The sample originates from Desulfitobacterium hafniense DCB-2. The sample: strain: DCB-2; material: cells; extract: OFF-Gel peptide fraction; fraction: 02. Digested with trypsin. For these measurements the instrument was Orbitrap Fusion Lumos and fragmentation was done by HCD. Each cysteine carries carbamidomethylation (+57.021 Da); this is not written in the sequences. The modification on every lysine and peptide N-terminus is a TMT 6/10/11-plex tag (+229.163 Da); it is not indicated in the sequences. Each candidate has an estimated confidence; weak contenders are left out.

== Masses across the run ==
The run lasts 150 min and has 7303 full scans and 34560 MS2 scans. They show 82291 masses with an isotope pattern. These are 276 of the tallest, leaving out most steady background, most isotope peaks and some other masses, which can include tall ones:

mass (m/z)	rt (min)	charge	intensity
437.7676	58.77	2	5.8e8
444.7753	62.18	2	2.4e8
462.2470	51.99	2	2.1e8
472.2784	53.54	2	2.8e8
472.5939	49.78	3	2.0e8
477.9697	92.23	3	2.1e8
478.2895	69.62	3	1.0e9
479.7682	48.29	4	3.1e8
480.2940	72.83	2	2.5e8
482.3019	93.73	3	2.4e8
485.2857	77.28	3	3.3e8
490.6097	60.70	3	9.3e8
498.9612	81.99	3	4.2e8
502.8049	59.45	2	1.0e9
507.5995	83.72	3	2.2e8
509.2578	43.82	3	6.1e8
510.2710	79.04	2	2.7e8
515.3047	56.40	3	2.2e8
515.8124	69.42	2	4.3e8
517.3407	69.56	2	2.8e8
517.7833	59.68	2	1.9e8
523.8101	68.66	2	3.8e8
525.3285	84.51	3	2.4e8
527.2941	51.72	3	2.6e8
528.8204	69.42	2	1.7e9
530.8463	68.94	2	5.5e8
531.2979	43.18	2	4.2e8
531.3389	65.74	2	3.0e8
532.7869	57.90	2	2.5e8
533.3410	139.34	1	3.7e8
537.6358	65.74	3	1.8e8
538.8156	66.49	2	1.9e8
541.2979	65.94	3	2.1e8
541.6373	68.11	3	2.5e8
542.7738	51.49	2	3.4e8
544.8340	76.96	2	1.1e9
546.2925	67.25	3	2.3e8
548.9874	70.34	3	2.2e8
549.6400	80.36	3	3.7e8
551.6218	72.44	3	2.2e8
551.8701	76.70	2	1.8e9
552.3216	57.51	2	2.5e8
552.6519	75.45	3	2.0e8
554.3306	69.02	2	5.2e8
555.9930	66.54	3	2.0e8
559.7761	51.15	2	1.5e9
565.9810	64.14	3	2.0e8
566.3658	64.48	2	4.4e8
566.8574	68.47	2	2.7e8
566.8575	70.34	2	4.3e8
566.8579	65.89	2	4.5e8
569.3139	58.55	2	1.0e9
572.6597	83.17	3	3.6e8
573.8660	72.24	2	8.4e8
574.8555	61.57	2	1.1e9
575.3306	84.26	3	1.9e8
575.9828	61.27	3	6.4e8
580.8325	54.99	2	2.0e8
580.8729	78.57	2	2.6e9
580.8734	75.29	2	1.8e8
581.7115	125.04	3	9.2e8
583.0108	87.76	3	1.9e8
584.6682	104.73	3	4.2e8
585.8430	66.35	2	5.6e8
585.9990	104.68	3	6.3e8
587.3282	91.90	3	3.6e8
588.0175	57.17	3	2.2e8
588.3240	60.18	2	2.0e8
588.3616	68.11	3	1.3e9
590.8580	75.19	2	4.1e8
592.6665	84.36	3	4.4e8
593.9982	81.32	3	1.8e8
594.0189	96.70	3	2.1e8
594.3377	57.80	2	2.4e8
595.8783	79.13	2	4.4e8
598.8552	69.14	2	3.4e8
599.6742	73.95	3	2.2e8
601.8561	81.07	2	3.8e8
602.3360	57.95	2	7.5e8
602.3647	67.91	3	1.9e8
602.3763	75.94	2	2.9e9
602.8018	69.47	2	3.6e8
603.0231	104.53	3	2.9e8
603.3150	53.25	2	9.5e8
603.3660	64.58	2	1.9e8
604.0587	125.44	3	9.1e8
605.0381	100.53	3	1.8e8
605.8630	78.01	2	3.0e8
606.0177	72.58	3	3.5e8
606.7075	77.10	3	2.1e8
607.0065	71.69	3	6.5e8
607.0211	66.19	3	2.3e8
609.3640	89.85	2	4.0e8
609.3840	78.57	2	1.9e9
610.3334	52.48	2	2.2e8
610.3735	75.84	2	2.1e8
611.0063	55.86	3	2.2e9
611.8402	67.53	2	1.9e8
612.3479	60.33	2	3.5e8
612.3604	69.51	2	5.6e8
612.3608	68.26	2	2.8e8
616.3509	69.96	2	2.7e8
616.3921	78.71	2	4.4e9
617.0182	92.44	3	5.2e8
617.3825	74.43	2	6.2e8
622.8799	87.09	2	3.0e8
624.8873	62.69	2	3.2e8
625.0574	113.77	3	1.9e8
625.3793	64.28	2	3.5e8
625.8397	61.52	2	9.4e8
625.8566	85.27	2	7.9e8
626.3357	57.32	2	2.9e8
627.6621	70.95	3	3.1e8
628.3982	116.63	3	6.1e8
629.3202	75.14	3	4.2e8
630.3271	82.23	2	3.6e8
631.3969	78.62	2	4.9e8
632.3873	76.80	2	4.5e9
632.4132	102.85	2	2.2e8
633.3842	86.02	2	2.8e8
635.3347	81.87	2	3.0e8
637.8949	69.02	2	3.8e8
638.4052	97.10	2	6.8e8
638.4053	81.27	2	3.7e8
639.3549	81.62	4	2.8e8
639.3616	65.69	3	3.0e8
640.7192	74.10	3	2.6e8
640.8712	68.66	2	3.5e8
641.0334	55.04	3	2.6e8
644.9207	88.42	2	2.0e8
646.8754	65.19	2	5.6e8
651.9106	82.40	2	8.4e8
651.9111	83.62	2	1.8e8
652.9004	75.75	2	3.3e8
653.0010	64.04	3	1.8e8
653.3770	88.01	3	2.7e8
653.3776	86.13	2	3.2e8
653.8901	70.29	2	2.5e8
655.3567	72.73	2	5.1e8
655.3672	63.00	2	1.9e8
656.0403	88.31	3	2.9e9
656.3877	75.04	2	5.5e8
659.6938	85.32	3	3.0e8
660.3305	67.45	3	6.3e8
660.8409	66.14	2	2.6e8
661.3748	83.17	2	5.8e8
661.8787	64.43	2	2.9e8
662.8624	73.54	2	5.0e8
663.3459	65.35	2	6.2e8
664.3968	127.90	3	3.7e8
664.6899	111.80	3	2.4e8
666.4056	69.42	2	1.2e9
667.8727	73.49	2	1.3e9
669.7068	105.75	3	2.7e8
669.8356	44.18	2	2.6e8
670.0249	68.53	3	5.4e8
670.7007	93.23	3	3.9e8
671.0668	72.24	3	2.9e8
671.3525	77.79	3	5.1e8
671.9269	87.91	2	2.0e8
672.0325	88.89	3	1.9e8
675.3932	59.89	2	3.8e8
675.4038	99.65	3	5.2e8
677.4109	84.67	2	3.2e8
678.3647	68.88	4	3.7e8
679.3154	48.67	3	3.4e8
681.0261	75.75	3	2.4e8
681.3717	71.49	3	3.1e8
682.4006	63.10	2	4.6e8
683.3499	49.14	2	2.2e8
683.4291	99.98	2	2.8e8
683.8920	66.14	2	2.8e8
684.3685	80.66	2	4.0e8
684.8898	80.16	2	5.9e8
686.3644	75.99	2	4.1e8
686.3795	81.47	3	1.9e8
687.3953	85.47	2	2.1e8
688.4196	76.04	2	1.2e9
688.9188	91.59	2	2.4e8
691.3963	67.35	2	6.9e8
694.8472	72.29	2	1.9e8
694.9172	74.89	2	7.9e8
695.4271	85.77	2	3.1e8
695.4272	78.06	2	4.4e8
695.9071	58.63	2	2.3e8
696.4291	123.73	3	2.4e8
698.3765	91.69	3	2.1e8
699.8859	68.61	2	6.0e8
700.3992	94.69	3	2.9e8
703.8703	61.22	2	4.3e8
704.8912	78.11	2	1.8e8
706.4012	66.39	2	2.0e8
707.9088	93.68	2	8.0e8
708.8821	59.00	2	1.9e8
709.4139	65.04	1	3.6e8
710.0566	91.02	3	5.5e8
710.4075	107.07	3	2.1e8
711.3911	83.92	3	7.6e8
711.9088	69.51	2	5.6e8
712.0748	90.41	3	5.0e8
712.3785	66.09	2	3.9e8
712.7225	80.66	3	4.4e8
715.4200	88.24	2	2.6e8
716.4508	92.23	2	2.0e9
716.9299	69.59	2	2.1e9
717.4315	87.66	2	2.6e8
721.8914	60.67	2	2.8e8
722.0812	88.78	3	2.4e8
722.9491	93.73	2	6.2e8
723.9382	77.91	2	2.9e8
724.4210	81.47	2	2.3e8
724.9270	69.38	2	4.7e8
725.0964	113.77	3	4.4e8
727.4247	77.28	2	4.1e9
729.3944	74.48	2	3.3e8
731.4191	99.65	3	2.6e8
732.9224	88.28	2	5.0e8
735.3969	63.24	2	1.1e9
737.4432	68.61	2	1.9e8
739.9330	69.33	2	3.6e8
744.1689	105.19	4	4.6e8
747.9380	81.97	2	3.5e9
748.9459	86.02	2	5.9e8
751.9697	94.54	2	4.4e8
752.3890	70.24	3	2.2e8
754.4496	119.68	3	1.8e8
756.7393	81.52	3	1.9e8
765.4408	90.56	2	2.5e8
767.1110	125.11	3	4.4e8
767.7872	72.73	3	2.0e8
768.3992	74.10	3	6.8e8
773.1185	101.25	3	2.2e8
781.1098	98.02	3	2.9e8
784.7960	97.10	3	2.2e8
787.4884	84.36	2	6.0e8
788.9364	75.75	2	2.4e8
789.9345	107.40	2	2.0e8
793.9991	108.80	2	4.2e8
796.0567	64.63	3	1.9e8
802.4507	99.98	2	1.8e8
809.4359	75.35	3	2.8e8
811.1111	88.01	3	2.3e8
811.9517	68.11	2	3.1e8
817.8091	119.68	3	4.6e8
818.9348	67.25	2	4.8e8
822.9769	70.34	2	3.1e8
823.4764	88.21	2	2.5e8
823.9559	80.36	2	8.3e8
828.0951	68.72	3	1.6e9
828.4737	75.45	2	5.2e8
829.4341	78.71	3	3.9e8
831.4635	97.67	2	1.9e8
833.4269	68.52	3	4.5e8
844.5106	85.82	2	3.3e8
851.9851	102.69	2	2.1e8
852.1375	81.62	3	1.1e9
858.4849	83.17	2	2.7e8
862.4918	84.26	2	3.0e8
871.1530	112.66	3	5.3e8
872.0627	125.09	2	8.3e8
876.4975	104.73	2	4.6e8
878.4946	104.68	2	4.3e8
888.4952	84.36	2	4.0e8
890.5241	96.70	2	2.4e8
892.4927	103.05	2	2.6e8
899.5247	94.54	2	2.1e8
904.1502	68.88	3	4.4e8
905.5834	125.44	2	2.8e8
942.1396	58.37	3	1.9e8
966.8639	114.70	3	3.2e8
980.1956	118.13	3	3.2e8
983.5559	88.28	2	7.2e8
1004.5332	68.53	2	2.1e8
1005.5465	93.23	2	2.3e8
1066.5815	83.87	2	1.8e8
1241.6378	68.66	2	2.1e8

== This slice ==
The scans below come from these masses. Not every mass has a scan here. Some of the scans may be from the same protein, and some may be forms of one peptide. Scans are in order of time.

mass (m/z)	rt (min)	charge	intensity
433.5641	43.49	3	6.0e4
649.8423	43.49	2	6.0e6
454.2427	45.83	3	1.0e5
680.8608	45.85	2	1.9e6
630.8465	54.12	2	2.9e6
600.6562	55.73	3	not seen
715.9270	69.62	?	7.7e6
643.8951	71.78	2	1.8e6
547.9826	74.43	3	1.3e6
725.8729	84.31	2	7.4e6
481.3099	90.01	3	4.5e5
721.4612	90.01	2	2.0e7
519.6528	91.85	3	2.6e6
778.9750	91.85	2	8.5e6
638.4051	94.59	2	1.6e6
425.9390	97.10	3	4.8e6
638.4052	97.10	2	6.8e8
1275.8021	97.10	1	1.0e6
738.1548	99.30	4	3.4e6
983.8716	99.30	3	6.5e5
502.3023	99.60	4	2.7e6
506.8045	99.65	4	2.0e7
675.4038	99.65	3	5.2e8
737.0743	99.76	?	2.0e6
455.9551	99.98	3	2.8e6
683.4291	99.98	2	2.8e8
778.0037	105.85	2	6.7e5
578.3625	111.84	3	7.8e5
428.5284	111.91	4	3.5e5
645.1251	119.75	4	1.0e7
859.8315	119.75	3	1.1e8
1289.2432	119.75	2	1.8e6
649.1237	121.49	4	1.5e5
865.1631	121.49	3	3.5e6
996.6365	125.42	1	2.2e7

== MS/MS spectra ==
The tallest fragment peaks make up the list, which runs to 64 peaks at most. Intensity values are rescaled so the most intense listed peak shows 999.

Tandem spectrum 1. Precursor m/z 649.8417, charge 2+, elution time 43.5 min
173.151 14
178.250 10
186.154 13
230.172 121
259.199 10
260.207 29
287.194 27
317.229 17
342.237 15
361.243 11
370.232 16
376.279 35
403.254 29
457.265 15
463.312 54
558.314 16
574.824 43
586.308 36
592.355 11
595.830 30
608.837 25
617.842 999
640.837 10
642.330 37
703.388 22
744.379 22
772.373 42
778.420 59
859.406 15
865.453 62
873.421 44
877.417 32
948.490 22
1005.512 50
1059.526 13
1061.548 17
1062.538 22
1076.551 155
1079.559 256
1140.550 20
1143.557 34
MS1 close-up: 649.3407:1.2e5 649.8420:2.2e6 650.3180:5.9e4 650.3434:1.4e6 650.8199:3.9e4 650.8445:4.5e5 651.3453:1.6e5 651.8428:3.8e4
Fragment annotation:
376.28 y1+ +K
463.31 y2+ +S
592.36 y3+ +E
778.42 y5+ +EG
865.45 y6+ +S
287.19 b1+ +G
948.49 y7-CH4SO+
370.23 b2-CH4SO+
457.27 b3-CH4SO+
586.31 b4-CH4SO+
772.37 b6-CH4SO+
859.41 b7-CH4SO+
259.20 a1+
617.84 precursor-CH4SO++
640.84 precursor-H2O++
230.17 intact tag
Candidate peptides:
1) GM[+15.9949]SEGESK [90%]
Protein: Corrinoid protein DSY3155 (DSY3155, Q24SP8)

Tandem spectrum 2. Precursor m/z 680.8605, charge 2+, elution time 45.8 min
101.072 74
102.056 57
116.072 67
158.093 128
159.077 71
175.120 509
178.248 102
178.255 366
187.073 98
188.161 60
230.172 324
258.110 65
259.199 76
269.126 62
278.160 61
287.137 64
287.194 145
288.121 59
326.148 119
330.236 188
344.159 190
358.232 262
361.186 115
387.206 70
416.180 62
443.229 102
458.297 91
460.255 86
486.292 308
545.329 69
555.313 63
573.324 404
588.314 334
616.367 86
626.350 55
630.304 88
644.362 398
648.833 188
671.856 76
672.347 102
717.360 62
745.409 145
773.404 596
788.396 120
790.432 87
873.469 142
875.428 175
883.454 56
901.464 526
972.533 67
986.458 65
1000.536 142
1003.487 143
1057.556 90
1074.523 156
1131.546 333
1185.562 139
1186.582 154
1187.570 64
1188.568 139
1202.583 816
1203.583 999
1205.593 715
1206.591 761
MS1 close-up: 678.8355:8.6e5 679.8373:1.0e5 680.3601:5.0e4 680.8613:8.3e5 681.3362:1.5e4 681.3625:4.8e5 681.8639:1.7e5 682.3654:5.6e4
Fragment annotation:
175.12 y1+ +R
361.19 y3+ +GE
460.26 y4+ +V
588.31 y5+ +Q
717.36 y6+ +E
788.40 y7+ +A
875.43 y8+ +S
1003.49 y9+ +Q
1074.52 y10+ +A
287.19 b1+ +G
358.23 b2+ +A
486.29 b3+ +Q
573.32 b4+ +S
644.36 b5+ +A
773.40 b6+ +E
901.46 b7+ +Q
1000.54 b8+ +V
1057.56 b9+ +G
158.09 y1-NH3+
287.14 y2-NH3+
344.16 y3-NH3+
443.23 y4-NH3+
986.46 y9-NH3+
555.31 b4-H2O+
626.35 b5-H2O+
883.45 b7-H2O+
259.20 a1+
330.24 a2+
458.30 a3+
545.33 a4+
616.37 a5+
745.41 a6+
873.47 a7+
972.53 a8+
671.86 precursor-H2O++
672.35 precursor-NH3++
159.08 int. SA
187.07 int. GE
258.11 int. EQ
288.12 int. SAE
416.18 int. QSAE
101.07 imm. Q
102.06 imm. E
230.17 intact tag
Candidate peptides:
1) GAQSAEQVGER [99%]
Protein: DEAD/H associated domain protein (Dhaf_1574, B8FP99)

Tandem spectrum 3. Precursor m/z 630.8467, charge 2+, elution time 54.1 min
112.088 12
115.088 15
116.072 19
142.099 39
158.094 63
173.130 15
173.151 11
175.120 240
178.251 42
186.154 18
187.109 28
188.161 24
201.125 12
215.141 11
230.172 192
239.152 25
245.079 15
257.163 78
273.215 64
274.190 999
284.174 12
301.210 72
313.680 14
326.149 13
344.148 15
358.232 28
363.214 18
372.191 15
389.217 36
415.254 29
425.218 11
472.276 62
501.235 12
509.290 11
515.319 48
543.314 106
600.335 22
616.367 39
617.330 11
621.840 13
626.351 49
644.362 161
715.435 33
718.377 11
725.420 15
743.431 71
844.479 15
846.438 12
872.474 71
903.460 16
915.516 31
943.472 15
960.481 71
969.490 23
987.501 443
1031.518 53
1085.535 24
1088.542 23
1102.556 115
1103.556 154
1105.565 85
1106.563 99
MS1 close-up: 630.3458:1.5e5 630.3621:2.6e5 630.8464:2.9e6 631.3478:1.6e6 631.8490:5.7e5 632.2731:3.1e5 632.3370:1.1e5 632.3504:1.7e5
Fragment annotation:
175.12 y1+ +R
274.19 y2+ +V
389.22 y3+ +D
743.43 b4+
872.47 b5+ +E
987.50 b6+ +D
158.09 y1-NH3+
257.16 y2-NH3+
372.19 y3-NH3+
501.24 y4-NH3+
725.42 b4-H2O+
363.21 b4-H2O++
969.49 b6-H2O+
715.44 a4+
844.48 a5+
621.84 precursor-H2O++
245.08 int. ED
344.15 int. EDV
112.09 imm. R-NH3
230.17 intact tag
Candidate peptides:
1) EVREEDVR [60%]
Protein: DEAD/H associated domain protein (Dhaf_1574, B8FP99), if the peptide is right

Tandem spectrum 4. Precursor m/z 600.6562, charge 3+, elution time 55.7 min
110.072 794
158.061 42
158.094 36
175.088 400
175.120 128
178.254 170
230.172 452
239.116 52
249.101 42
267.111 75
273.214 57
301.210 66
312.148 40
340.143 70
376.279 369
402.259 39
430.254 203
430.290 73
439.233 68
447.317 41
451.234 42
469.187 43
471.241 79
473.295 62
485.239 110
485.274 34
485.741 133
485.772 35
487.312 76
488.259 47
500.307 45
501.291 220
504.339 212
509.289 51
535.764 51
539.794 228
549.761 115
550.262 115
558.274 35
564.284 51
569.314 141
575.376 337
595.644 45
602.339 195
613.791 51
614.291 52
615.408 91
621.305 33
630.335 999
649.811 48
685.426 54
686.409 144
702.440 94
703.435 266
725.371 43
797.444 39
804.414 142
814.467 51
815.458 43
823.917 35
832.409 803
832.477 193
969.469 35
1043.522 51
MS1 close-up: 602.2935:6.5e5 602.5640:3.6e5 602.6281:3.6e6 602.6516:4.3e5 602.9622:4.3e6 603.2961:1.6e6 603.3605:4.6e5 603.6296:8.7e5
Fragment annotation: no assignments
Candidate peptides: no peptide assigned

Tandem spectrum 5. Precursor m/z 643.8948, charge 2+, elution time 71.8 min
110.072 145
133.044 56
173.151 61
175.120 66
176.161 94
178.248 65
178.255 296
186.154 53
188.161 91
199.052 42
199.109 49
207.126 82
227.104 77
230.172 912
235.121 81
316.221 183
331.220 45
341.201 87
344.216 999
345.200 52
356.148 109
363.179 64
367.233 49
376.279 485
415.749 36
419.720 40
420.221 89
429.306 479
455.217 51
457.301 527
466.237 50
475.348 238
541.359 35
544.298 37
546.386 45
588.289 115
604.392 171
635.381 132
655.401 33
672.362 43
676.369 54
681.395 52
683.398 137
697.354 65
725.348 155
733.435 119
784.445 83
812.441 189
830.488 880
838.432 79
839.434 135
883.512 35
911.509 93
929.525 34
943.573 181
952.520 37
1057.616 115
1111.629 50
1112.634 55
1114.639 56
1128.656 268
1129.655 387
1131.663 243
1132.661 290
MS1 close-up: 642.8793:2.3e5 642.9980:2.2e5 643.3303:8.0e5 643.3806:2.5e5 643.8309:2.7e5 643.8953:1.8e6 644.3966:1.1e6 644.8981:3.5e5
Fragment annotation:
376.28 y1+ +K
475.35 y2+ +V
604.39 y3+ +E
733.44 y4+ +E
830.49 y5+ +P
415.75 y5++
943.57 y6+ +L
344.22 b1+ +N
457.30 b2+ +L
683.40 b4+ +PE
812.44 b5+ +E
911.51 b6+ +V
316.22 a1+
429.31 a2+
655.40 a4+
784.45 a5+
883.51 a6+
635.38 precursor-NH3++
199.11 int. PE-CO
227.10 int. PE
356.15 int. PEE
455.22 int. PEEV
230.17 intact tag
Candidate peptides:
1) NLPEEVK [99%]
Protein: Stage 0 sporulation protein A homolog (Dhaf_4779, B8FZ22)

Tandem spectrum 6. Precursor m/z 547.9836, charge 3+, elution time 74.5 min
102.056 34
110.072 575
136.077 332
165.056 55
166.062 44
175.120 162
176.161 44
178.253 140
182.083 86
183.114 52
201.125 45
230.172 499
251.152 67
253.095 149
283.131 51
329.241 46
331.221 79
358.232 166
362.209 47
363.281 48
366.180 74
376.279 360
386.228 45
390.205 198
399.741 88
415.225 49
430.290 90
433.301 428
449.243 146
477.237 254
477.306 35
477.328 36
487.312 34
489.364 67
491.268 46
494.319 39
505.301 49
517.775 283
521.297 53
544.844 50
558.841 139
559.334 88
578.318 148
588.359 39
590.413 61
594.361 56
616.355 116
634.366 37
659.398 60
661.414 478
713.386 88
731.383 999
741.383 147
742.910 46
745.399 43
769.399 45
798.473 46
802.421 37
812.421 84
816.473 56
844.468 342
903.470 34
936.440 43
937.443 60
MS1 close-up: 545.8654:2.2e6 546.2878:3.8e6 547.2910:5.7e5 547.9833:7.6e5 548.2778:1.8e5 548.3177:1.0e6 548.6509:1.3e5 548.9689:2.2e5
Fragment annotation:
376.28 y1+ +K
433.30 y2+ +G
661.41 y4+ +DI
798.47 y5+ +H
399.74 y5++
331.22 b1+ +T
430.29 b2+ +V
559.33 b3+ +E
616.36 b4+ +G
731.38 b5+ +D
844.47 b6+ +I
491.27 b7++ +H
588.36 a4+
816.47 a6+
251.15 int. IH
253.10 int. HD
366.18 int. DIH
102.06 imm. E
110.07 imm. H
230.17 intact tag
Candidate peptides:
1) TVEGDIHDIGK [65%]
2) TVEGDLHDIGK [35%]
The sequence fits with Ile and with Leu.
Protein: Corrinoid protein DSY3155 (DSY3155, Q24SP8)

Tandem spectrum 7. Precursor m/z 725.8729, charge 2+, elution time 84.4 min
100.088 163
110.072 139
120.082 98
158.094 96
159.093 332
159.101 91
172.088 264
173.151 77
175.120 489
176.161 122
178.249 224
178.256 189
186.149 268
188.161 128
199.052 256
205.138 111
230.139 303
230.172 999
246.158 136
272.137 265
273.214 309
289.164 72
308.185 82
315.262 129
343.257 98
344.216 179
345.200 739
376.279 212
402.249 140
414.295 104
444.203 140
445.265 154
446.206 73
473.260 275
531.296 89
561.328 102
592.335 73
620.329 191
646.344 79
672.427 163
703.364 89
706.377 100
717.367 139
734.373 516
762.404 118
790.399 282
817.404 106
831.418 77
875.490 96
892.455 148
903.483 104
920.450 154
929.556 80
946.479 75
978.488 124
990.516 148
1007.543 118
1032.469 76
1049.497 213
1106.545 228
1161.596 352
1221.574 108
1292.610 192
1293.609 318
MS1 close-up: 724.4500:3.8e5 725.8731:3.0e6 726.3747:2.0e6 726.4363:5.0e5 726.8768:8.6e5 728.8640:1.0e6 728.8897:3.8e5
Fragment annotation:
175.12 y1+ +R
289.16 y2+ +N
402.25 y3+ +I
531.30 y4+ +E
717.37 y5+ +W
831.42 y6+ +N
978.49 y7+ +F
344.22 b1+ +N
473.26 b2+ +E
620.33 b3+ +F
734.37 b4+ +N
920.45 b5+ +W
1049.50 b6+ +E
158.09 y1-NH3+
272.14 y2-NH3+
1032.47 b6-NH3+
445.27 a2+
592.34 a3+
706.38 a4+
892.46 a5+
120.08 imm. F
159.09 imm. W
230.17 intact tag
Candidate peptides:
1) NEFNWEINR [99%]
Protein: Putative ATP-dependent helicase (Dhaf_4009, B8FT03)

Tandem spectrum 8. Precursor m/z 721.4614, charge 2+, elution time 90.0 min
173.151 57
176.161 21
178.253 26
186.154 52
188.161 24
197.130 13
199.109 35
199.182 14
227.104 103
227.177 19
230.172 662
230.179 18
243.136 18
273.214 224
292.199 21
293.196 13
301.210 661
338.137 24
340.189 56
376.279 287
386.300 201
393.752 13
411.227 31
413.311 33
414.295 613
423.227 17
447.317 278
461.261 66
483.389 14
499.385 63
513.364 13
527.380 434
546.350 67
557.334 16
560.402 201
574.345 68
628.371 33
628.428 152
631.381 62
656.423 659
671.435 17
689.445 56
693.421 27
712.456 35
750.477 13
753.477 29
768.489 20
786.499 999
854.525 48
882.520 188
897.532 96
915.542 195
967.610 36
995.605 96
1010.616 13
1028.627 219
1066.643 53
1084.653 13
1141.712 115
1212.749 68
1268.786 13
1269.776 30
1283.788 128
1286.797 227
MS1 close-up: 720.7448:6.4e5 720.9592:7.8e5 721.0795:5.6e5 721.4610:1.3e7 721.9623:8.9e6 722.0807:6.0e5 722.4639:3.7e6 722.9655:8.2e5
Fragment annotation:
376.28 y1+ +K
447.32 y2+ +A
560.40 y3+ +I
689.45 y4+ +E
786.50 y5+ +P
393.75 y5++
915.54 y6+ +E
1028.63 y7+ +L
1141.71 y8+ +I
301.21 b1+ +A
414.30 b2+ +I
527.38 b3+ +L
656.42 b4+ +E
753.48 b5+ +P
882.52 b6+ +E
995.61 b7+ +I
1066.64 b8+ +A
671.44 y4-H2O+
768.49 y5-H2O+
897.53 y6-H2O+
1010.62 y7-H2O+
273.21 a1+
386.30 a2+
499.39 a3+
628.43 a4+
854.53 a6+
967.61 a7+
712.46 precursor-H2O++
199.11 int. EP-CO
199.18 int. IL-CO
227.10 int. EP
227.18 int. IL
243.14 int. LE
340.19 int. LEP
411.23 int. PEIA
230.17 intact tag
Candidate peptides:
1) AILEPEIAK [99%]
Protein: Corrinoid protein DSY3155 (DSY3155, Q24SP8)

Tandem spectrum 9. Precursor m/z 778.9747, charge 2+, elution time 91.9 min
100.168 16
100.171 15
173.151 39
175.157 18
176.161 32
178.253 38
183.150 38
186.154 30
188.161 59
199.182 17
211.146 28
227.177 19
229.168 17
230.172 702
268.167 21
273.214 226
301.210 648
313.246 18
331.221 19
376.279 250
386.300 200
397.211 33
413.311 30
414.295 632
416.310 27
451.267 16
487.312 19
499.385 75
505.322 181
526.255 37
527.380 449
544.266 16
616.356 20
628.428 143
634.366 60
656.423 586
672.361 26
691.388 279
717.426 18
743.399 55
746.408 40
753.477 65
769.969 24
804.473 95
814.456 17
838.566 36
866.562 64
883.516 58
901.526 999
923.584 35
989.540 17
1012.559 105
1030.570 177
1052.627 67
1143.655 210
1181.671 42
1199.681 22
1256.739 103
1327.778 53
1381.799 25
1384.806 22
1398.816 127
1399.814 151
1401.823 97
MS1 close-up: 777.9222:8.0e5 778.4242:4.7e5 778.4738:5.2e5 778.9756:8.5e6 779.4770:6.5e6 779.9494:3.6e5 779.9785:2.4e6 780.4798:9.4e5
Fragment annotation:
376.28 y1+ +K
505.32 y2+ +E
634.37 y3+ +E
691.39 y4+ +G
804.47 y5+ +L
901.53 y6+ +P
451.27 y6++
1030.57 y7+ +E
1143.66 y8+ +L
1256.74 y9+ +I
301.21 b1+ +A
414.30 b2+ +I
527.38 b3+ +L
656.42 b4+ +E
753.48 b5+ +P
866.56 b6+ +L
923.58 b7+ +G
1052.63 b8+ +E
1181.67 b9+ +E
487.31 y2-H2O+
616.36 y3-H2O+
883.52 y6-H2O+
1012.56 y7-H2O+
273.21 a1+
386.30 a2+
499.39 a3+
628.43 a4+
838.57 a6+
769.97 precursor-H2O++
183.15 int. PL-CO
199.18 int. IL-CO
211.15 int. PL
227.18 int. IL
268.17 int. PLG
397.21 int. EPLG
526.26 int. PLGEE
230.17 intact tag
Candidate peptides:
1) AILEPLGEEK [99%]
Protein: Putative ATP-dependent helicase (Dhaf_4009, B8FT03)

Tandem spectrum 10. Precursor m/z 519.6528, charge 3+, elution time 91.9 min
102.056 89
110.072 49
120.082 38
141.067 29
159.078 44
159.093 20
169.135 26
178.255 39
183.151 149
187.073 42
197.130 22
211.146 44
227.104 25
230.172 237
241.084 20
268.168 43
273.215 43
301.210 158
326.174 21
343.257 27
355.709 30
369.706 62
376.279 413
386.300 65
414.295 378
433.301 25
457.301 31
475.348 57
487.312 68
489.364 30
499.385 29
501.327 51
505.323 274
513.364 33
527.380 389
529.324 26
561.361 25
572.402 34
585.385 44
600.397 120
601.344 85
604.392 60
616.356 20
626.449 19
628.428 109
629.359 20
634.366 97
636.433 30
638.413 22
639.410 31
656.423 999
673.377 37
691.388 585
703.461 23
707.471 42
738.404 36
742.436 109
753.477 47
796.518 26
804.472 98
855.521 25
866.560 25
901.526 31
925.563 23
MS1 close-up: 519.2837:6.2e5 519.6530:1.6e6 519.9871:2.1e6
The same neutral mass as scan 9, in a different charge state and at about the same time. The peaks in common include scan 9's b5+, b6+, y1+, y2+, y3+, y4+, y5+ and y6+.
Fragment annotation:
376.28 y1+ +K
505.32 y2+ +E
634.37 y3+ +E
691.39 y4+ +G
804.47 y5+ +L
901.53 y6+ +P
301.21 b1+ +A
414.30 b2+ +I
527.38 b3+ +L
656.42 b4+ +E
753.48 b5+ +P
866.56 b6+ +L
487.31 y2-H2O+
616.36 y3-H2O+
673.38 y4-H2O+
638.41 b4-H2O+
273.22 a1+
386.30 a2+
499.39 a3+
628.43 a4+
159.08 int. GE-CO
183.15 int. PL-CO
187.07 int. GE
211.15 int. PL
227.10 int. EP
268.17 int. PLG
102.06 imm. E
230.17 intact tag
Candidate peptides:
1) AILEPLGEEK [99%]
Protein: Putative ATP-dependent helicase (Dhaf_4009, B8FT03)

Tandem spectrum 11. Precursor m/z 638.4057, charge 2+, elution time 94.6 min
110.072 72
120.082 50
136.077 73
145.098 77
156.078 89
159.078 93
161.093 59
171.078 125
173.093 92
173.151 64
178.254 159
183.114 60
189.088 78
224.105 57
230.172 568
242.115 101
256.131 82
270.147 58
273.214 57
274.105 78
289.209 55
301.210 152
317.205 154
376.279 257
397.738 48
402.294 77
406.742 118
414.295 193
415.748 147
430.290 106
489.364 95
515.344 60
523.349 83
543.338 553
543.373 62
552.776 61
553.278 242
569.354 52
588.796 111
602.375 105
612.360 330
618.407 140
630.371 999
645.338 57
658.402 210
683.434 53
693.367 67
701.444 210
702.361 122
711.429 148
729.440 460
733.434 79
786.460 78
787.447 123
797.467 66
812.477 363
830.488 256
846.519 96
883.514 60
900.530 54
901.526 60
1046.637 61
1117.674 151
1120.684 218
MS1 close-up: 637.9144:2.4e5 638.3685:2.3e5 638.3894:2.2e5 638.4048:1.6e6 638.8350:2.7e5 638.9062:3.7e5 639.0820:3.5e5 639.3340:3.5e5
Fragment annotation:
376.28 y1+ +K
489.36 y2+ +L
618.41 y3+ +E
733.43 y4+ +D
846.52 y5+ +L
317.21 b1+ +S
430.29 b2+ +L
543.37 b3+ +L
658.40 b4+ +D
787.45 b5+ +E
900.53 b6+ +L
289.21 a1+
402.29 a2+
230.17 intact tag
901.53 b6+ 13C
Candidate peptides:
1) SLLDELK [99%]
Protein: Corrinoid protein DSY3155 (DSY3155, Q24SP8)

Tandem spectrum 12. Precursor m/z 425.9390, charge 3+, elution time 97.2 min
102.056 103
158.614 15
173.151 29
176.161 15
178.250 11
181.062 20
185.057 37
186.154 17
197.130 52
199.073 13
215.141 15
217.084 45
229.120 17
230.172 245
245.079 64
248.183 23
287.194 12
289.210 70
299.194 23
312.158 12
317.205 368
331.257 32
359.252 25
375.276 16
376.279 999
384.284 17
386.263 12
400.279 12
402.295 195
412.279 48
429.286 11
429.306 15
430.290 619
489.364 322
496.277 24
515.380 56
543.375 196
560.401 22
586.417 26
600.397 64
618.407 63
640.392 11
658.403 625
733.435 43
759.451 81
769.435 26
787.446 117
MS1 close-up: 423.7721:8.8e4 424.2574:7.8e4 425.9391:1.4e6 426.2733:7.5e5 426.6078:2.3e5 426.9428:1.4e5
Same neutral mass as scan 11, at another charge, but 3 min later. Recurring here: scan 11's b2+, b3+, b4+, b5+, y1+, y2+, y3+ and y4+.
Fragment annotation:
376.28 y1+ +K
489.36 y2+ +L
618.41 y3+ +E
733.44 y4+ +D
317.21 b1+ +S
430.29 b2+ +L
543.38 b3+ +L
658.40 b4+ +D
787.45 b5+ +E
359.25 y1-NH3+
600.40 y3-H2O+
412.28 b2-H2O+
640.39 b4-H2O+
769.44 b5-H2O+
289.21 a1+
402.30 a2+
515.38 a3+
759.45 a5+
217.08 int. DE-CO
229.12 int. LD
245.08 int. DE
102.06 imm. E
230.17 intact tag
Candidate peptides:
1) SLLDELK [99%]
Protein: Corrinoid protein DSY3155 (DSY3155, Q24SP8)

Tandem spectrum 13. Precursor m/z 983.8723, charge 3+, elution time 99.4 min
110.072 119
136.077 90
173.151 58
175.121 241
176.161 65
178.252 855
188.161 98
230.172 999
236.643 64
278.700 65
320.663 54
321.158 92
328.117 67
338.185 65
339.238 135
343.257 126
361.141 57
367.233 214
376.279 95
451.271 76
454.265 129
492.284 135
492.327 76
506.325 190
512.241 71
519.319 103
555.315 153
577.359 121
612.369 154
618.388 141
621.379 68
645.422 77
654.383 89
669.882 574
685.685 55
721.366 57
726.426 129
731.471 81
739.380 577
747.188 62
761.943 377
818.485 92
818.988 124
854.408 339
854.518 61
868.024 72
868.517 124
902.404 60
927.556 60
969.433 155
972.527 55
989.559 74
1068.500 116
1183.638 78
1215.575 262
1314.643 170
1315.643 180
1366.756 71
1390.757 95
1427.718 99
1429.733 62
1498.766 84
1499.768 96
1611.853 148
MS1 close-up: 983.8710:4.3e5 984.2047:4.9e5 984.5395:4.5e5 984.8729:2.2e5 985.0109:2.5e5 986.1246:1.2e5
Fragment annotation:
175.12 y1+ +R
338.19 y2+ +Y
451.27 y3+ +I
739.38 y6+ +SNS
854.41 y7+ +D
969.43 y8+ +D
1068.50 y9+ +V
1215.58 y10+ +F
1314.64 y11+ +V
1427.72 y12+ +I
1498.77 y13+ +A
1611.85 y14+ +I
367.23 b1+ +H
454.27 b2+ +S
555.32 b3+ +T
654.38 b4+ +V
506.33 b5++ +K
612.37 b7++ +PD
669.88 b8++ +D
726.43 b9++ +I
761.94 b10++ +A
818.49 b11++ +I
868.02 b12++ +V
321.16 y2-NH3+
721.37 y6-H2O+
339.24 a1+
328.12 int. PDD
512.24 int. PDDIA
645.42 int. STVK
110.07 imm. H
136.08 imm. Y
230.17 intact tag
818.99 b11++ 13C
1315.64 y11+ 13C
1499.77 y13+ 13C
Candidate peptides:
1) HSTVKPDDIAIVFVDDSNSIYR [99%]
Protein: Putative ATP-dependent helicase (Dhaf_4009, B8FT03)

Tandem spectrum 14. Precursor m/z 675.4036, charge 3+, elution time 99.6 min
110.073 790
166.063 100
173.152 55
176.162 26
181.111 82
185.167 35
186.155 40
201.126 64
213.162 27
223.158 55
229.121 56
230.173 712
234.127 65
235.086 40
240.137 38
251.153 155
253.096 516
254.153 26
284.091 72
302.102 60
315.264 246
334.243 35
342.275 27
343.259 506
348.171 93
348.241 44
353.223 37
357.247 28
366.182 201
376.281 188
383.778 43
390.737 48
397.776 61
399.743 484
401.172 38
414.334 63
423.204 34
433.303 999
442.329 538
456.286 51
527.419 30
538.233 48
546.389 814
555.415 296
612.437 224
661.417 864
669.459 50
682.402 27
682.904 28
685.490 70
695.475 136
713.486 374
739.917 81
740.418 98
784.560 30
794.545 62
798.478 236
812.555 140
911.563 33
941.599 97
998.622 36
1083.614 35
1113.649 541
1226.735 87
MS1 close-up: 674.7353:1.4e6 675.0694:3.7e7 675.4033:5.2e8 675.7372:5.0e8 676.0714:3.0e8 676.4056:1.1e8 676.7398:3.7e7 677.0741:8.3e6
Fragment annotation:
376.28 y1+ +K
433.30 y2+ +G
546.39 y3+ +I
661.42 y4+ +D
798.48 y5+ +H
399.74 y5++
911.56 y6+ +I
456.29 y6++
1083.61 y8+ +GD
343.26 b1+ +I
442.33 b2+ +V
555.42 b3+ +L
612.44 b4+ +G
713.49 b5+ +T
812.56 b6+ +V
941.60 b7+ +E
998.62 b8+ +G
1113.65 b9+ +D
1226.74 b10+ +I
682.40 b11++ +H
739.92 b12++ +D
390.74 y5-H2O++
695.48 b5-H2O+
794.55 b6-H2O+
315.26 a1+
414.33 a2+
527.42 a3+
685.49 a5+
784.56 a6+
185.17 int. VL-CO
201.13 int. TV
213.16 int. VL
223.16 int. IH-CO
229.12 int. VE
251.15 int. IH
253.10 int. HD
284.09 int. EGD-H2O
302.10 int. EGD
366.18 int. DIH
401.17 int. VEGD
423.20 int. GDIH
110.07 imm. H
230.17 intact tag
682.90 b11++ 13C
740.42 b12++ 13C
Candidate peptides:
1) IVLGTVEGDIHDIGK [80%]
2) IVLGTVEGDLHDIGK [15%]
The sequence fits with Ile and with Leu.
Protein: Corrinoid protein DSY3155 (DSY3155, Q24SP8)

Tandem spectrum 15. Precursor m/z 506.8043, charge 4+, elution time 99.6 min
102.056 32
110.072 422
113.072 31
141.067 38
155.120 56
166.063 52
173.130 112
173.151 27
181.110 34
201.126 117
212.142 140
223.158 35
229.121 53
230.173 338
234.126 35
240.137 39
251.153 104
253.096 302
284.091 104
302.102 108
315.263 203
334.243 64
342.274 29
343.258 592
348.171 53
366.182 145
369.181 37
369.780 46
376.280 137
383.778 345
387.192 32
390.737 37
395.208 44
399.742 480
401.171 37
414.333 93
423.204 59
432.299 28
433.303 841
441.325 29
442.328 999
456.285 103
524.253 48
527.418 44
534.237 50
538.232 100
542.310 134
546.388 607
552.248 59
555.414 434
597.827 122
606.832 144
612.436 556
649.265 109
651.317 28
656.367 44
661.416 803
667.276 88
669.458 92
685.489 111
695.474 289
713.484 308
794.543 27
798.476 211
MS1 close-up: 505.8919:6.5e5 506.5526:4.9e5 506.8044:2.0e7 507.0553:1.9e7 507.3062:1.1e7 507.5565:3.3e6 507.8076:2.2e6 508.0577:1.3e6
Fragment annotation:
376.28 y1+ +K
433.30 y2+ +G
546.39 y3+ +I
661.42 y4+ +D
798.48 y5+ +H
399.74 y5++
456.29 y6++ +I
542.31 y8++ +GD
606.83 y9++ +E
656.37 y10++ +V
343.26 b1+ +I
442.33 b2+ +V
555.41 b3+ +L
612.44 b4+ +G
713.48 b5+ +T
390.74 y5-H2O++
597.83 y9-H2O++
695.47 b5-H2O+
794.54 b6-H2O+
315.26 a1+
414.33 a2+
527.42 a3+
685.49 a5+
173.13 int. TV-CO
201.13 int. TV
223.16 int. IH-CO
229.12 int. VE
251.15 int. IH
253.10 int. HD
284.09 int. EGD-H2O
302.10 int. EGD
366.18 int. DIH
387.19 int. GTVE
401.17 int. VEGD
423.20 int. GDIH
102.06 imm. E
110.07 imm. H
230.17 intact tag
Candidate peptides:
1) IVLGTVEGDIHDIGK [80%]
2) IVLGTVEGDLHDIGK [15%]
The sequence fits with Ile and with Leu.
Protein: Corrinoid protein DSY3155 (DSY3155, Q24SP8)

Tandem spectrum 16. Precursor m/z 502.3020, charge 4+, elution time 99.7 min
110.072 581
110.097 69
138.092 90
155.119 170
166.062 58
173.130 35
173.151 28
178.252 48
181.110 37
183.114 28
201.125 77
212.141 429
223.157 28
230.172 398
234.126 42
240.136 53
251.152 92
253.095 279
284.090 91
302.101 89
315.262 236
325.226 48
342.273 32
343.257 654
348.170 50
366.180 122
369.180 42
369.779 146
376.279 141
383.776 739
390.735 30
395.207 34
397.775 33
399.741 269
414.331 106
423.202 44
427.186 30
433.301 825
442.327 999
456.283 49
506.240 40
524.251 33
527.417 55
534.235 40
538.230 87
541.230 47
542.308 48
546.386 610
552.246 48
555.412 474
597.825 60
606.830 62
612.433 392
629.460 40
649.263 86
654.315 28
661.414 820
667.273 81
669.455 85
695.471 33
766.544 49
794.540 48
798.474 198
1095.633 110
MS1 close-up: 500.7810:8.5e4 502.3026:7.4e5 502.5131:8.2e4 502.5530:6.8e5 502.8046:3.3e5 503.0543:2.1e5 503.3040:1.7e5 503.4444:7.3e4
Fragment annotation:
376.28 y1+ +K
433.30 y2+ +G
546.39 y3+ +I
661.41 y4+ +D
798.47 y5+ +H
399.74 y5++
456.28 y6++ +I
542.31 y8++ +GD
606.83 y9++ +E
343.26 b1+ +I
442.33 b2+ +V
555.41 b3+ +L
612.43 b4+ +G
695.47 b5+ +T[-18.0106]
794.54 b6+ +V
1095.63 b9+ +EGD
390.74 y5-H2O++
597.83 y9-H2O++
315.26 a1+
414.33 a2+
527.42 a3+
766.54 a6+
155.12 int. T[-18.0106]V-CO
183.11 int. T[-18.0106]V
223.16 int. IH-CO
240.14 int. GT[-18.0106]V
251.15 int. IH
253.10 int. HD
284.09 int. EGD-H2O
302.10 int. EGD
366.18 int. DIH
369.18 int. GT[-18.0106]VE
423.20 int. GDIH
110.07 imm. H
230.17 intact tag
Candidate peptides:
1) IVLGT[-18.0106]VEGDIHDIGK [50%]
2) IVLGT[-18.0106]VEGDLHDIGK [25%]
3) IVLGTVE[-18.0106]GDIHDIGK [10%]
Protein: Corrinoid protein DSY3155 (DSY3155, Q24SP8)

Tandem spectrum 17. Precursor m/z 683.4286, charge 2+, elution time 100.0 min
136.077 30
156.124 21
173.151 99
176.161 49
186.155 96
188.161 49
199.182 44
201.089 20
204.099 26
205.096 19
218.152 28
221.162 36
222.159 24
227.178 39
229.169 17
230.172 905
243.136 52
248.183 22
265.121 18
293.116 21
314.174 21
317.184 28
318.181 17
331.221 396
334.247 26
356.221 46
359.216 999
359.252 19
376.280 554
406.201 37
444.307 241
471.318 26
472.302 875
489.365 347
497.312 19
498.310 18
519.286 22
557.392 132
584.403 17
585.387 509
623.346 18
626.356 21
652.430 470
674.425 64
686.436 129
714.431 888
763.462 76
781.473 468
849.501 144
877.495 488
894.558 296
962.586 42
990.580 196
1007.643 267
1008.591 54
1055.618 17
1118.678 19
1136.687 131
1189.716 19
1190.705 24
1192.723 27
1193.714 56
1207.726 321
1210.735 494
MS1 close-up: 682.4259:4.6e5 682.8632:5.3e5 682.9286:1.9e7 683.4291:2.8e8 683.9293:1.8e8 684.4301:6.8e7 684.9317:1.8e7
Fragment annotation:
376.28 y1+ +K
489.37 y2+ +L
652.43 y3+ +Y
781.47 y4+ +E
894.56 y5+ +I
1007.64 y6+ +L
359.22 b1+ +E
472.30 b2+ +L
585.39 b3+ +I
714.43 b4+ +E
877.50 b5+ +Y
990.58 b6+ +L
359.25 y1-NH3+
763.46 y4-H2O+
331.22 a1+
444.31 a2+
557.39 a3+
686.44 a4+
849.50 a5+
962.59 a6+
674.43 precursor-H2O++
199.18 int. LI-CO
227.18 int. LI
243.14 int. IE
265.12 int. EY-CO
293.12 int. EY
356.22 int. LIE
406.20 int. IEY
519.29 int. LIEY
136.08 imm. Y
230.17 intact tag
Candidate peptides:
1) ELIEYLK [60%]
2) EIIEYLK [40%]
The sequence fits with Ile and with Leu.
Protein: Corrinoid protein DSY3155 (DSY3155, Q24SP8)

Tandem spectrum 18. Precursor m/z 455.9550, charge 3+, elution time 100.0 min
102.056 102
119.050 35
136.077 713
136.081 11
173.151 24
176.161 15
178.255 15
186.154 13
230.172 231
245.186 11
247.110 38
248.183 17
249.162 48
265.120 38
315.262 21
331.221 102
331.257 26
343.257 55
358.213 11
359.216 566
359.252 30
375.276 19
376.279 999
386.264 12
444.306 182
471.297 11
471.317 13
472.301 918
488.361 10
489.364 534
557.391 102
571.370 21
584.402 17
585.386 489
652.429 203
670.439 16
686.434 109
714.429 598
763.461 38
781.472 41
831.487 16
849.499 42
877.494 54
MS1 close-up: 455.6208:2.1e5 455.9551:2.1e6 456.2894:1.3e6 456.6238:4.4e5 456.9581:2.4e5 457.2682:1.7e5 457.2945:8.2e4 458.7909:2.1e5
Fragment annotation:
376.28 y1+ +K
489.36 y2+ +L
245.19 y2++
652.43 y3+ +Y
781.47 y4+ +E
359.22 b1+ +E
472.30 b2+ +L
585.39 b3+ +I
714.43 b4+ +E
877.49 b5+ +Y
359.25 y1-NH3+
763.46 y4-H2O+
331.22 a1+
444.31 a2+
557.39 a3+
686.43 a4+
849.50 a5+
102.06 imm. E
136.08 imm. Y
230.17 intact tag
Candidate peptides:
1) ELIEYLK [60%]
2) EIIEYLK [40%]
The sequence fits with Ile and with Leu.
Protein: Corrinoid protein DSY3155 (DSY3155, Q24SP8)

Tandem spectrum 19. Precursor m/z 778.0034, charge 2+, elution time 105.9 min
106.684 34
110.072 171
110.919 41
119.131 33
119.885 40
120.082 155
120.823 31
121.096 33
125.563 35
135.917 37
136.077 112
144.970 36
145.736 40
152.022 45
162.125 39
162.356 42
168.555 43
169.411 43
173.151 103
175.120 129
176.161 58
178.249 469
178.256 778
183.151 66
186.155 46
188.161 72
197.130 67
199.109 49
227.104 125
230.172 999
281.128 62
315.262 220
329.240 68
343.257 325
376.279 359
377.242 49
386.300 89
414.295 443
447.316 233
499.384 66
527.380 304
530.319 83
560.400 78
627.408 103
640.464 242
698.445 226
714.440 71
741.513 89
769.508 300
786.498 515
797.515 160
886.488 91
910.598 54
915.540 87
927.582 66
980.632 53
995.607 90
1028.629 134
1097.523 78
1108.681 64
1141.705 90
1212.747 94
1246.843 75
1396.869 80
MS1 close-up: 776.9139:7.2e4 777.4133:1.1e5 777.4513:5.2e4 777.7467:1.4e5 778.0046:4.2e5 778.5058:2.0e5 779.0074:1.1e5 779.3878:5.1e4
Against scan 8, this peptide measures about 113.08 Da heavier. Shared peaks include scan 8's y1+, y2+, y3+, y5+, y6+, y7+ and y8+. Moved by the same mass: that scan's b1+ to 414.30 (b2+ here), b2+ to 527.38 (b3+ here), b3+ to 640.46 (b4+ here), b4+ to 769.51 (b5+ here), b6+ to 995.61 (b7+ here).
Fragment annotation:
376.28 y1+ +K
447.32 y2+ +A
560.40 y3+ +I
786.50 y5+ +PE
915.54 y6+ +E
1028.63 y7+ +L
1141.71 y8+ +I
1212.75 y9+ +A
343.26 b1+ +L
414.30 b2+ +A
527.38 b3+ +I
640.46 b4+ +L
769.51 b5+ +E
995.61 b7+ +PE
1108.68 b8+ +I
315.26 a1+
386.30 a2+
499.38 a3+
741.51 a5+
199.11 int. EP-CO
227.10 int. EP
230.17 intact tag
Candidate peptides:
1) LAILEPEIAK [99%]
Protein: Corrinoid protein DSY3155 (DSY3155, Q24SP8)

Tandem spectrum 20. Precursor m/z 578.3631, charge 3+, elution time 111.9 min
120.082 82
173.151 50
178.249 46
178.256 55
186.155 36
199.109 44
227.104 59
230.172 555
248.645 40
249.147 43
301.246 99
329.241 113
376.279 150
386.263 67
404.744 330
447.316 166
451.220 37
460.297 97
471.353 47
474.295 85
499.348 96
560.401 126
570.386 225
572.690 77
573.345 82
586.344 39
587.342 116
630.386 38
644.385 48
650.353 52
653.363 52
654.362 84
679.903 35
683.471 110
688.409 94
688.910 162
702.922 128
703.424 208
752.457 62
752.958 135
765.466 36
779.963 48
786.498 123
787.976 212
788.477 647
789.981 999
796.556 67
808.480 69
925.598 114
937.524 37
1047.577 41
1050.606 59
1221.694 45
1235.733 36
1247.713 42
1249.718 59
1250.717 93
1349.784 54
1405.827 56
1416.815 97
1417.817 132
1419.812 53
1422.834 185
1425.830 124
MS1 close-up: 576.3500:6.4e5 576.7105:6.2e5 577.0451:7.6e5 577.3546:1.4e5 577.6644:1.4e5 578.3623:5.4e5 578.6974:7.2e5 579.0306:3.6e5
Compared with scan 19, this peptide measures about 178.08 Da heavier. The peaks in common include scan 19's y1+, y2+ and y3+.
Fragment annotation:
376.28 y1+ +K
447.32 y2+ +A
560.40 y3+ +I
808.48 y5+ +PE[+21.9819]
404.74 y5++
937.52 y6+ +E
1050.61 y7+ +L
702.92 y11++
329.24 b1+ +V
386.26 b2+ +G
499.35 b3+ +L
570.39 b4+ +A
683.47 b5+ +I
796.56 b6+ +L
925.60 b7+ +E
573.35 y8-H2O++
301.25 a1+
471.35 a3+
572.69 precursor-NH3+++
230.17 intact tag
703.42 y11++ 13C
Candidate peptides:
1) VGLAILEPEIAK with a sodium ion in place of a proton (+21.982 Da) (unlocalised) [90%]
Protein: Corrinoid protein DSY3155 (DSY3155, Q24SP8)

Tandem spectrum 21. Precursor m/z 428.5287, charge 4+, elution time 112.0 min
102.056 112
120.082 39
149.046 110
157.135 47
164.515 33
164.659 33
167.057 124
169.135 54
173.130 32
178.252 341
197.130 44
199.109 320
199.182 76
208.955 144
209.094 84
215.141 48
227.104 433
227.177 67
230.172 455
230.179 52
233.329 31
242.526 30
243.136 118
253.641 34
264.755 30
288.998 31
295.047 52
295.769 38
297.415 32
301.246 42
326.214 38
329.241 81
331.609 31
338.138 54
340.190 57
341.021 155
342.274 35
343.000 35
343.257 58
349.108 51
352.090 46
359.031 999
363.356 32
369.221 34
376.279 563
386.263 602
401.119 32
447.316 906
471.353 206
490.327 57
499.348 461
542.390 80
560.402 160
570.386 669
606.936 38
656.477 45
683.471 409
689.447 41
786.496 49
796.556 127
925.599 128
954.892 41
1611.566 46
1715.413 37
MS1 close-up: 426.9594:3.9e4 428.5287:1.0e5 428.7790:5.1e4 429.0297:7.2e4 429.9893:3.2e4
Against scan 20, the neutral mass is about 21.98 Da lighter. Recurring here: that scan's b3+, b4+, b5+, b6+, b7+, y1+, y2+ and y3+. Moved by the same mass: scan 20's y5+ to 786.50.
Fragment annotation:
376.28 y1+ +K
447.32 y2+ +A
560.40 y3+ +I
689.45 y4+ +E
786.50 y5+ +P
329.24 b1+ +V
386.26 b2+ +G
499.35 b3+ +L
570.39 b4+ +A
683.47 b5+ +I
796.56 b6+ +L
925.60 b7+ +E
542.39 y3-H2O+
301.25 a1+
471.35 a3+
199.11 int. EP-CO
199.18 int. IL-CO
209.09 int. EP-H2O
215.14 int. LE-CO
227.10 int. EP
227.18 int. IL
243.14 int. LE
340.19 int. LEP
102.06 imm. E
230.17 intact tag
Candidate peptides:
1) VGLAILEPEIAK [99%]
Protein: Corrinoid protein DSY3155 (DSY3155, Q24SP8)

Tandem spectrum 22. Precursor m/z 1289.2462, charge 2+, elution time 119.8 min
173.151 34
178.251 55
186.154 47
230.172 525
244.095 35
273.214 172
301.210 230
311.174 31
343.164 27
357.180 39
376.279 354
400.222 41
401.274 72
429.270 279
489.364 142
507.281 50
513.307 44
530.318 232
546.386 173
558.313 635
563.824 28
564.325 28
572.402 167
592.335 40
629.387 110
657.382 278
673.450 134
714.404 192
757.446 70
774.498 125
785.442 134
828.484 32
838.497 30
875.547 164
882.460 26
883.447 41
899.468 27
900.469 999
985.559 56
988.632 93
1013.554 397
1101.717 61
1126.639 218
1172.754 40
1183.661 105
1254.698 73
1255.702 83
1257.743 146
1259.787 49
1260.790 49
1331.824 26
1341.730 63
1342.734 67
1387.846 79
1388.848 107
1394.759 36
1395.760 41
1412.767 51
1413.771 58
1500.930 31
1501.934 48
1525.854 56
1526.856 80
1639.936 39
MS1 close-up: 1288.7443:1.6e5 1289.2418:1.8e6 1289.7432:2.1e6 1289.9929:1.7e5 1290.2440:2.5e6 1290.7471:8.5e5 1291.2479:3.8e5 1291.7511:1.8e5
Fragment annotation:
376.28 y1+ +K
489.36 y2+ +I
838.50 y5+ +TTM[+15.9949]
301.21 b1+ +A
429.27 b2+ +Q
558.31 b3+ +E
657.38 b4+ +V
714.40 b5+ +G
785.44 b6+ +A
900.47 b7+ +D
1013.55 b8+ +I
1126.64 b9+ +I
1183.66 b10+ +G
1254.70 b11+ +A
1341.73 b12+ +S
1412.77 b13+ +A
1525.85 b14+ +L
572.40 y3-CH4SO+
673.45 y4-CH4SO+
774.50 y5-CH4SO+
875.55 y6-CH4SO+
988.63 y7-CH4SO+
1101.72 y8-CH4SO+
1172.75 y9-CH4SO+
1259.79 y10-CH4SO+
1387.85 y12-CH4SO+
1500.93 y13-CH4SO+
882.46 b7-H2O+
883.45 b7-NH3+
1394.76 b13-H2O+
273.21 a1+
401.27 a2+
530.32 a3+
629.39 a4+
757.45 a6+
985.56 a8+
244.10 int. GAD
343.16 int. VGAD
357.18 int. QEV
230.17 intact tag
1255.70 b11+ 13C
1260.79 y10-CH4SO+ 13C
1342.73 b12+ 13C
1388.85 y12-CH4SO+ 13C
1395.76 b13-H2O+ 13C
1413.77 b13+ 13C
1501.93 y13-CH4SO+ 13C
1526.86 b14+ 13C
Candidate peptides:
1) AQEVGADIIGASALLTTTM[+15.9949]IK [99%]
Protein: Corrinoid protein DSY3155 (DSY3155, Q24SP8)

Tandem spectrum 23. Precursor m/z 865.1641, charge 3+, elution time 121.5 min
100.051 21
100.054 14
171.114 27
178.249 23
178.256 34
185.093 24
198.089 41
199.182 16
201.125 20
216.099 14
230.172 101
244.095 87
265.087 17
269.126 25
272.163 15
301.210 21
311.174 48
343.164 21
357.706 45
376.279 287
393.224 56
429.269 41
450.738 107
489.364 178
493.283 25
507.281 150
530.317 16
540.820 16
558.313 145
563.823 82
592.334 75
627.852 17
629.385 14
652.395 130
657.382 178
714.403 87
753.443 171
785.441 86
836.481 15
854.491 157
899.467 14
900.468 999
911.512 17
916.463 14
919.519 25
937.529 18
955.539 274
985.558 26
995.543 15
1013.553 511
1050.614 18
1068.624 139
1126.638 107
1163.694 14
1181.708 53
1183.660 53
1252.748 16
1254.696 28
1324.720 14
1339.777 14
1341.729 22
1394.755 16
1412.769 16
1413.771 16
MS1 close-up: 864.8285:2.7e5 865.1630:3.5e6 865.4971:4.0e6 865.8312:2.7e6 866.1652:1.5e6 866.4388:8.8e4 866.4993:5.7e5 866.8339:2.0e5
Against scan 22, this peptide measures about 15.99 Da heavier. Shared peaks include scan 22's b8+, b9+, b10+, b11+, b12+, b13+, y1+ and y2+. Shifted by that mass: scan 22's y5+ to 854.49.
Fragment annotation:
376.28 y1+ +K
489.36 y2+ +I
652.40 y3+ +M[+31.9898]
753.44 y4+ +T
854.49 y5+ +T
955.54 y6+ +T
1068.62 y7+ +L
1181.71 y8+ +L
1252.75 y9+ +A
1339.78 y10+ +S
301.21 b1+ +A
429.27 b2+ +Q
558.31 b3+ +E
657.38 b4+ +V
714.40 b5+ +G
785.44 b6+ +A
900.47 b7+ +D
1013.55 b8+ +I
1126.64 b9+ +I
1183.66 b10+ +G
1254.70 b11+ +A
1341.73 b12+ +S
1412.77 b13+ +A
836.48 y5-H2O+
937.53 y6-H2O+
1050.61 y7-H2O+
1163.69 y8-H2O+
995.54 b8-H2O+
1394.76 b13-H2O+
530.32 a3+
629.39 a4+
985.56 a8+
171.11 int. IG
198.09 int. GAS-H2O
216.10 int. GAS
244.10 int. GAD
265.09 int. TM[+31.9898]
272.16 int. SAL
343.16 int. VGAD
230.17 intact tag
1413.77 b13+ 13C
Candidate peptides:
1) AQEVGADIIGASALLTTTM[+31.9898]IK [90%]
Protein: Corrinoid protein DSY3155 (DSY3155, Q24SP8)

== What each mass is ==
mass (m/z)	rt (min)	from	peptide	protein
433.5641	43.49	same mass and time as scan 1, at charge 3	GM[+15.9949]SEGESK	DSY3155
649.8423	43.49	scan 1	GM[+15.9949]SEGESK	DSY3155
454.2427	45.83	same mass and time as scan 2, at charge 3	GAQSAEQVGER	DEAD/H associated domain protein (B8FP99)
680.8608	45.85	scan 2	GAQSAEQVGER	DEAD/H associated domain protein (B8FP99)
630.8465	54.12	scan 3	EVREEDVR (uncertain)	DEAD/H associated domain protein (B8FP99), if the peptide is right
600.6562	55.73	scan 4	unknown	-
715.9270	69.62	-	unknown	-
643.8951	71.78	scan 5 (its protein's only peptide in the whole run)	NLPEEVK	Stage 0 sporulation protein A homolog (B8FZ22) (rests on one peptide)
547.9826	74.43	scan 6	TVEGDIHDIGK (I or L uncertain)	DSY3155
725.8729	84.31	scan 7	NEFNWEINR	Putative ATP-dependent helicase (B8FT03)
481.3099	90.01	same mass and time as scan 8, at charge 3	AILEPEIAK	DSY3155
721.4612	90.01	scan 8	AILEPEIAK	DSY3155
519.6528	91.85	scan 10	AILEPLGEEK	Putative ATP-dependent helicase (B8FT03)
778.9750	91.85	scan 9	AILEPLGEEK	Putative ATP-dependent helicase (B8FT03)
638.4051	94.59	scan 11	SLLDELK	DSY3155
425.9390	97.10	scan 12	SLLDELK	DSY3155
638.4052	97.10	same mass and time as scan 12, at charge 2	SLLDELK	DSY3155
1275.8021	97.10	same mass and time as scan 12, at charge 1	SLLDELK	DSY3155
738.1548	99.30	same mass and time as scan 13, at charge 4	HSTVKPDDIAIVFVDDSNSIYR	Putative ATP-dependent helicase (B8FT03)
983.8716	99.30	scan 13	HSTVKPDDIAIVFVDDSNSIYR	Putative ATP-dependent helicase (B8FT03)
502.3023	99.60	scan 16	IVLGT[-18.0106]VEGDIHDIGK (site uncertain)	DSY3155
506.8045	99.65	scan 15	IVLGTVEGDIHDIGK (I or L uncertain)	DSY3155
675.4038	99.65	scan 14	IVLGTVEGDIHDIGK (I or L uncertain)	DSY3155
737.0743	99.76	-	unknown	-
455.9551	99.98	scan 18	ELIEYLK (I or L uncertain)	DSY3155
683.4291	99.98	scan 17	ELIEYLK (I or L uncertain)	DSY3155
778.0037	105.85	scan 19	LAILEPEIAK	DSY3155
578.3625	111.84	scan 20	VGLAILEPEIAK + a sodium ion in place of a proton (+21.982 Da) (site open)	DSY3155
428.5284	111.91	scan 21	VGLAILEPEIAK	DSY3155
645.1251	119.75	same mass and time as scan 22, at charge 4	AQEVGADIIGASALLTTTM[+15.9949]IK	DSY3155
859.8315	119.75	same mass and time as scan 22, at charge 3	AQEVGADIIGASALLTTTM[+15.9949]IK	DSY3155
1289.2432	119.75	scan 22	AQEVGADIIGASALLTTTM[+15.9949]IK	DSY3155
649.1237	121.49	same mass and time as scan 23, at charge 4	AQEVGADIIGASALLTTTM[+31.9898]IK	DSY3155
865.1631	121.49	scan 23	AQEVGADIIGASALLTTTM[+31.9898]IK	DSY3155
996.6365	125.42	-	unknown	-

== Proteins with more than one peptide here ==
- Scans 1, 6, 8, 11, 12, 14, 15, 16, 17, 18, 19, 20, 21, 22 and 23: 9 peptides of Corrinoid protein DSY3155 (DSY3155, Q24SP8). These scans cover residues 4-10, 73-84, 86-93, 96-110, 140-160 and 163-169 of its 216 residues.
- Scans 7, 9, 10 and 13: 3 peptides of Putative ATP-dependent helicase (Dhaf_4009, B8FT03). These scans cover residues 36-45, 469-490 and 501-509 of its 677 residues.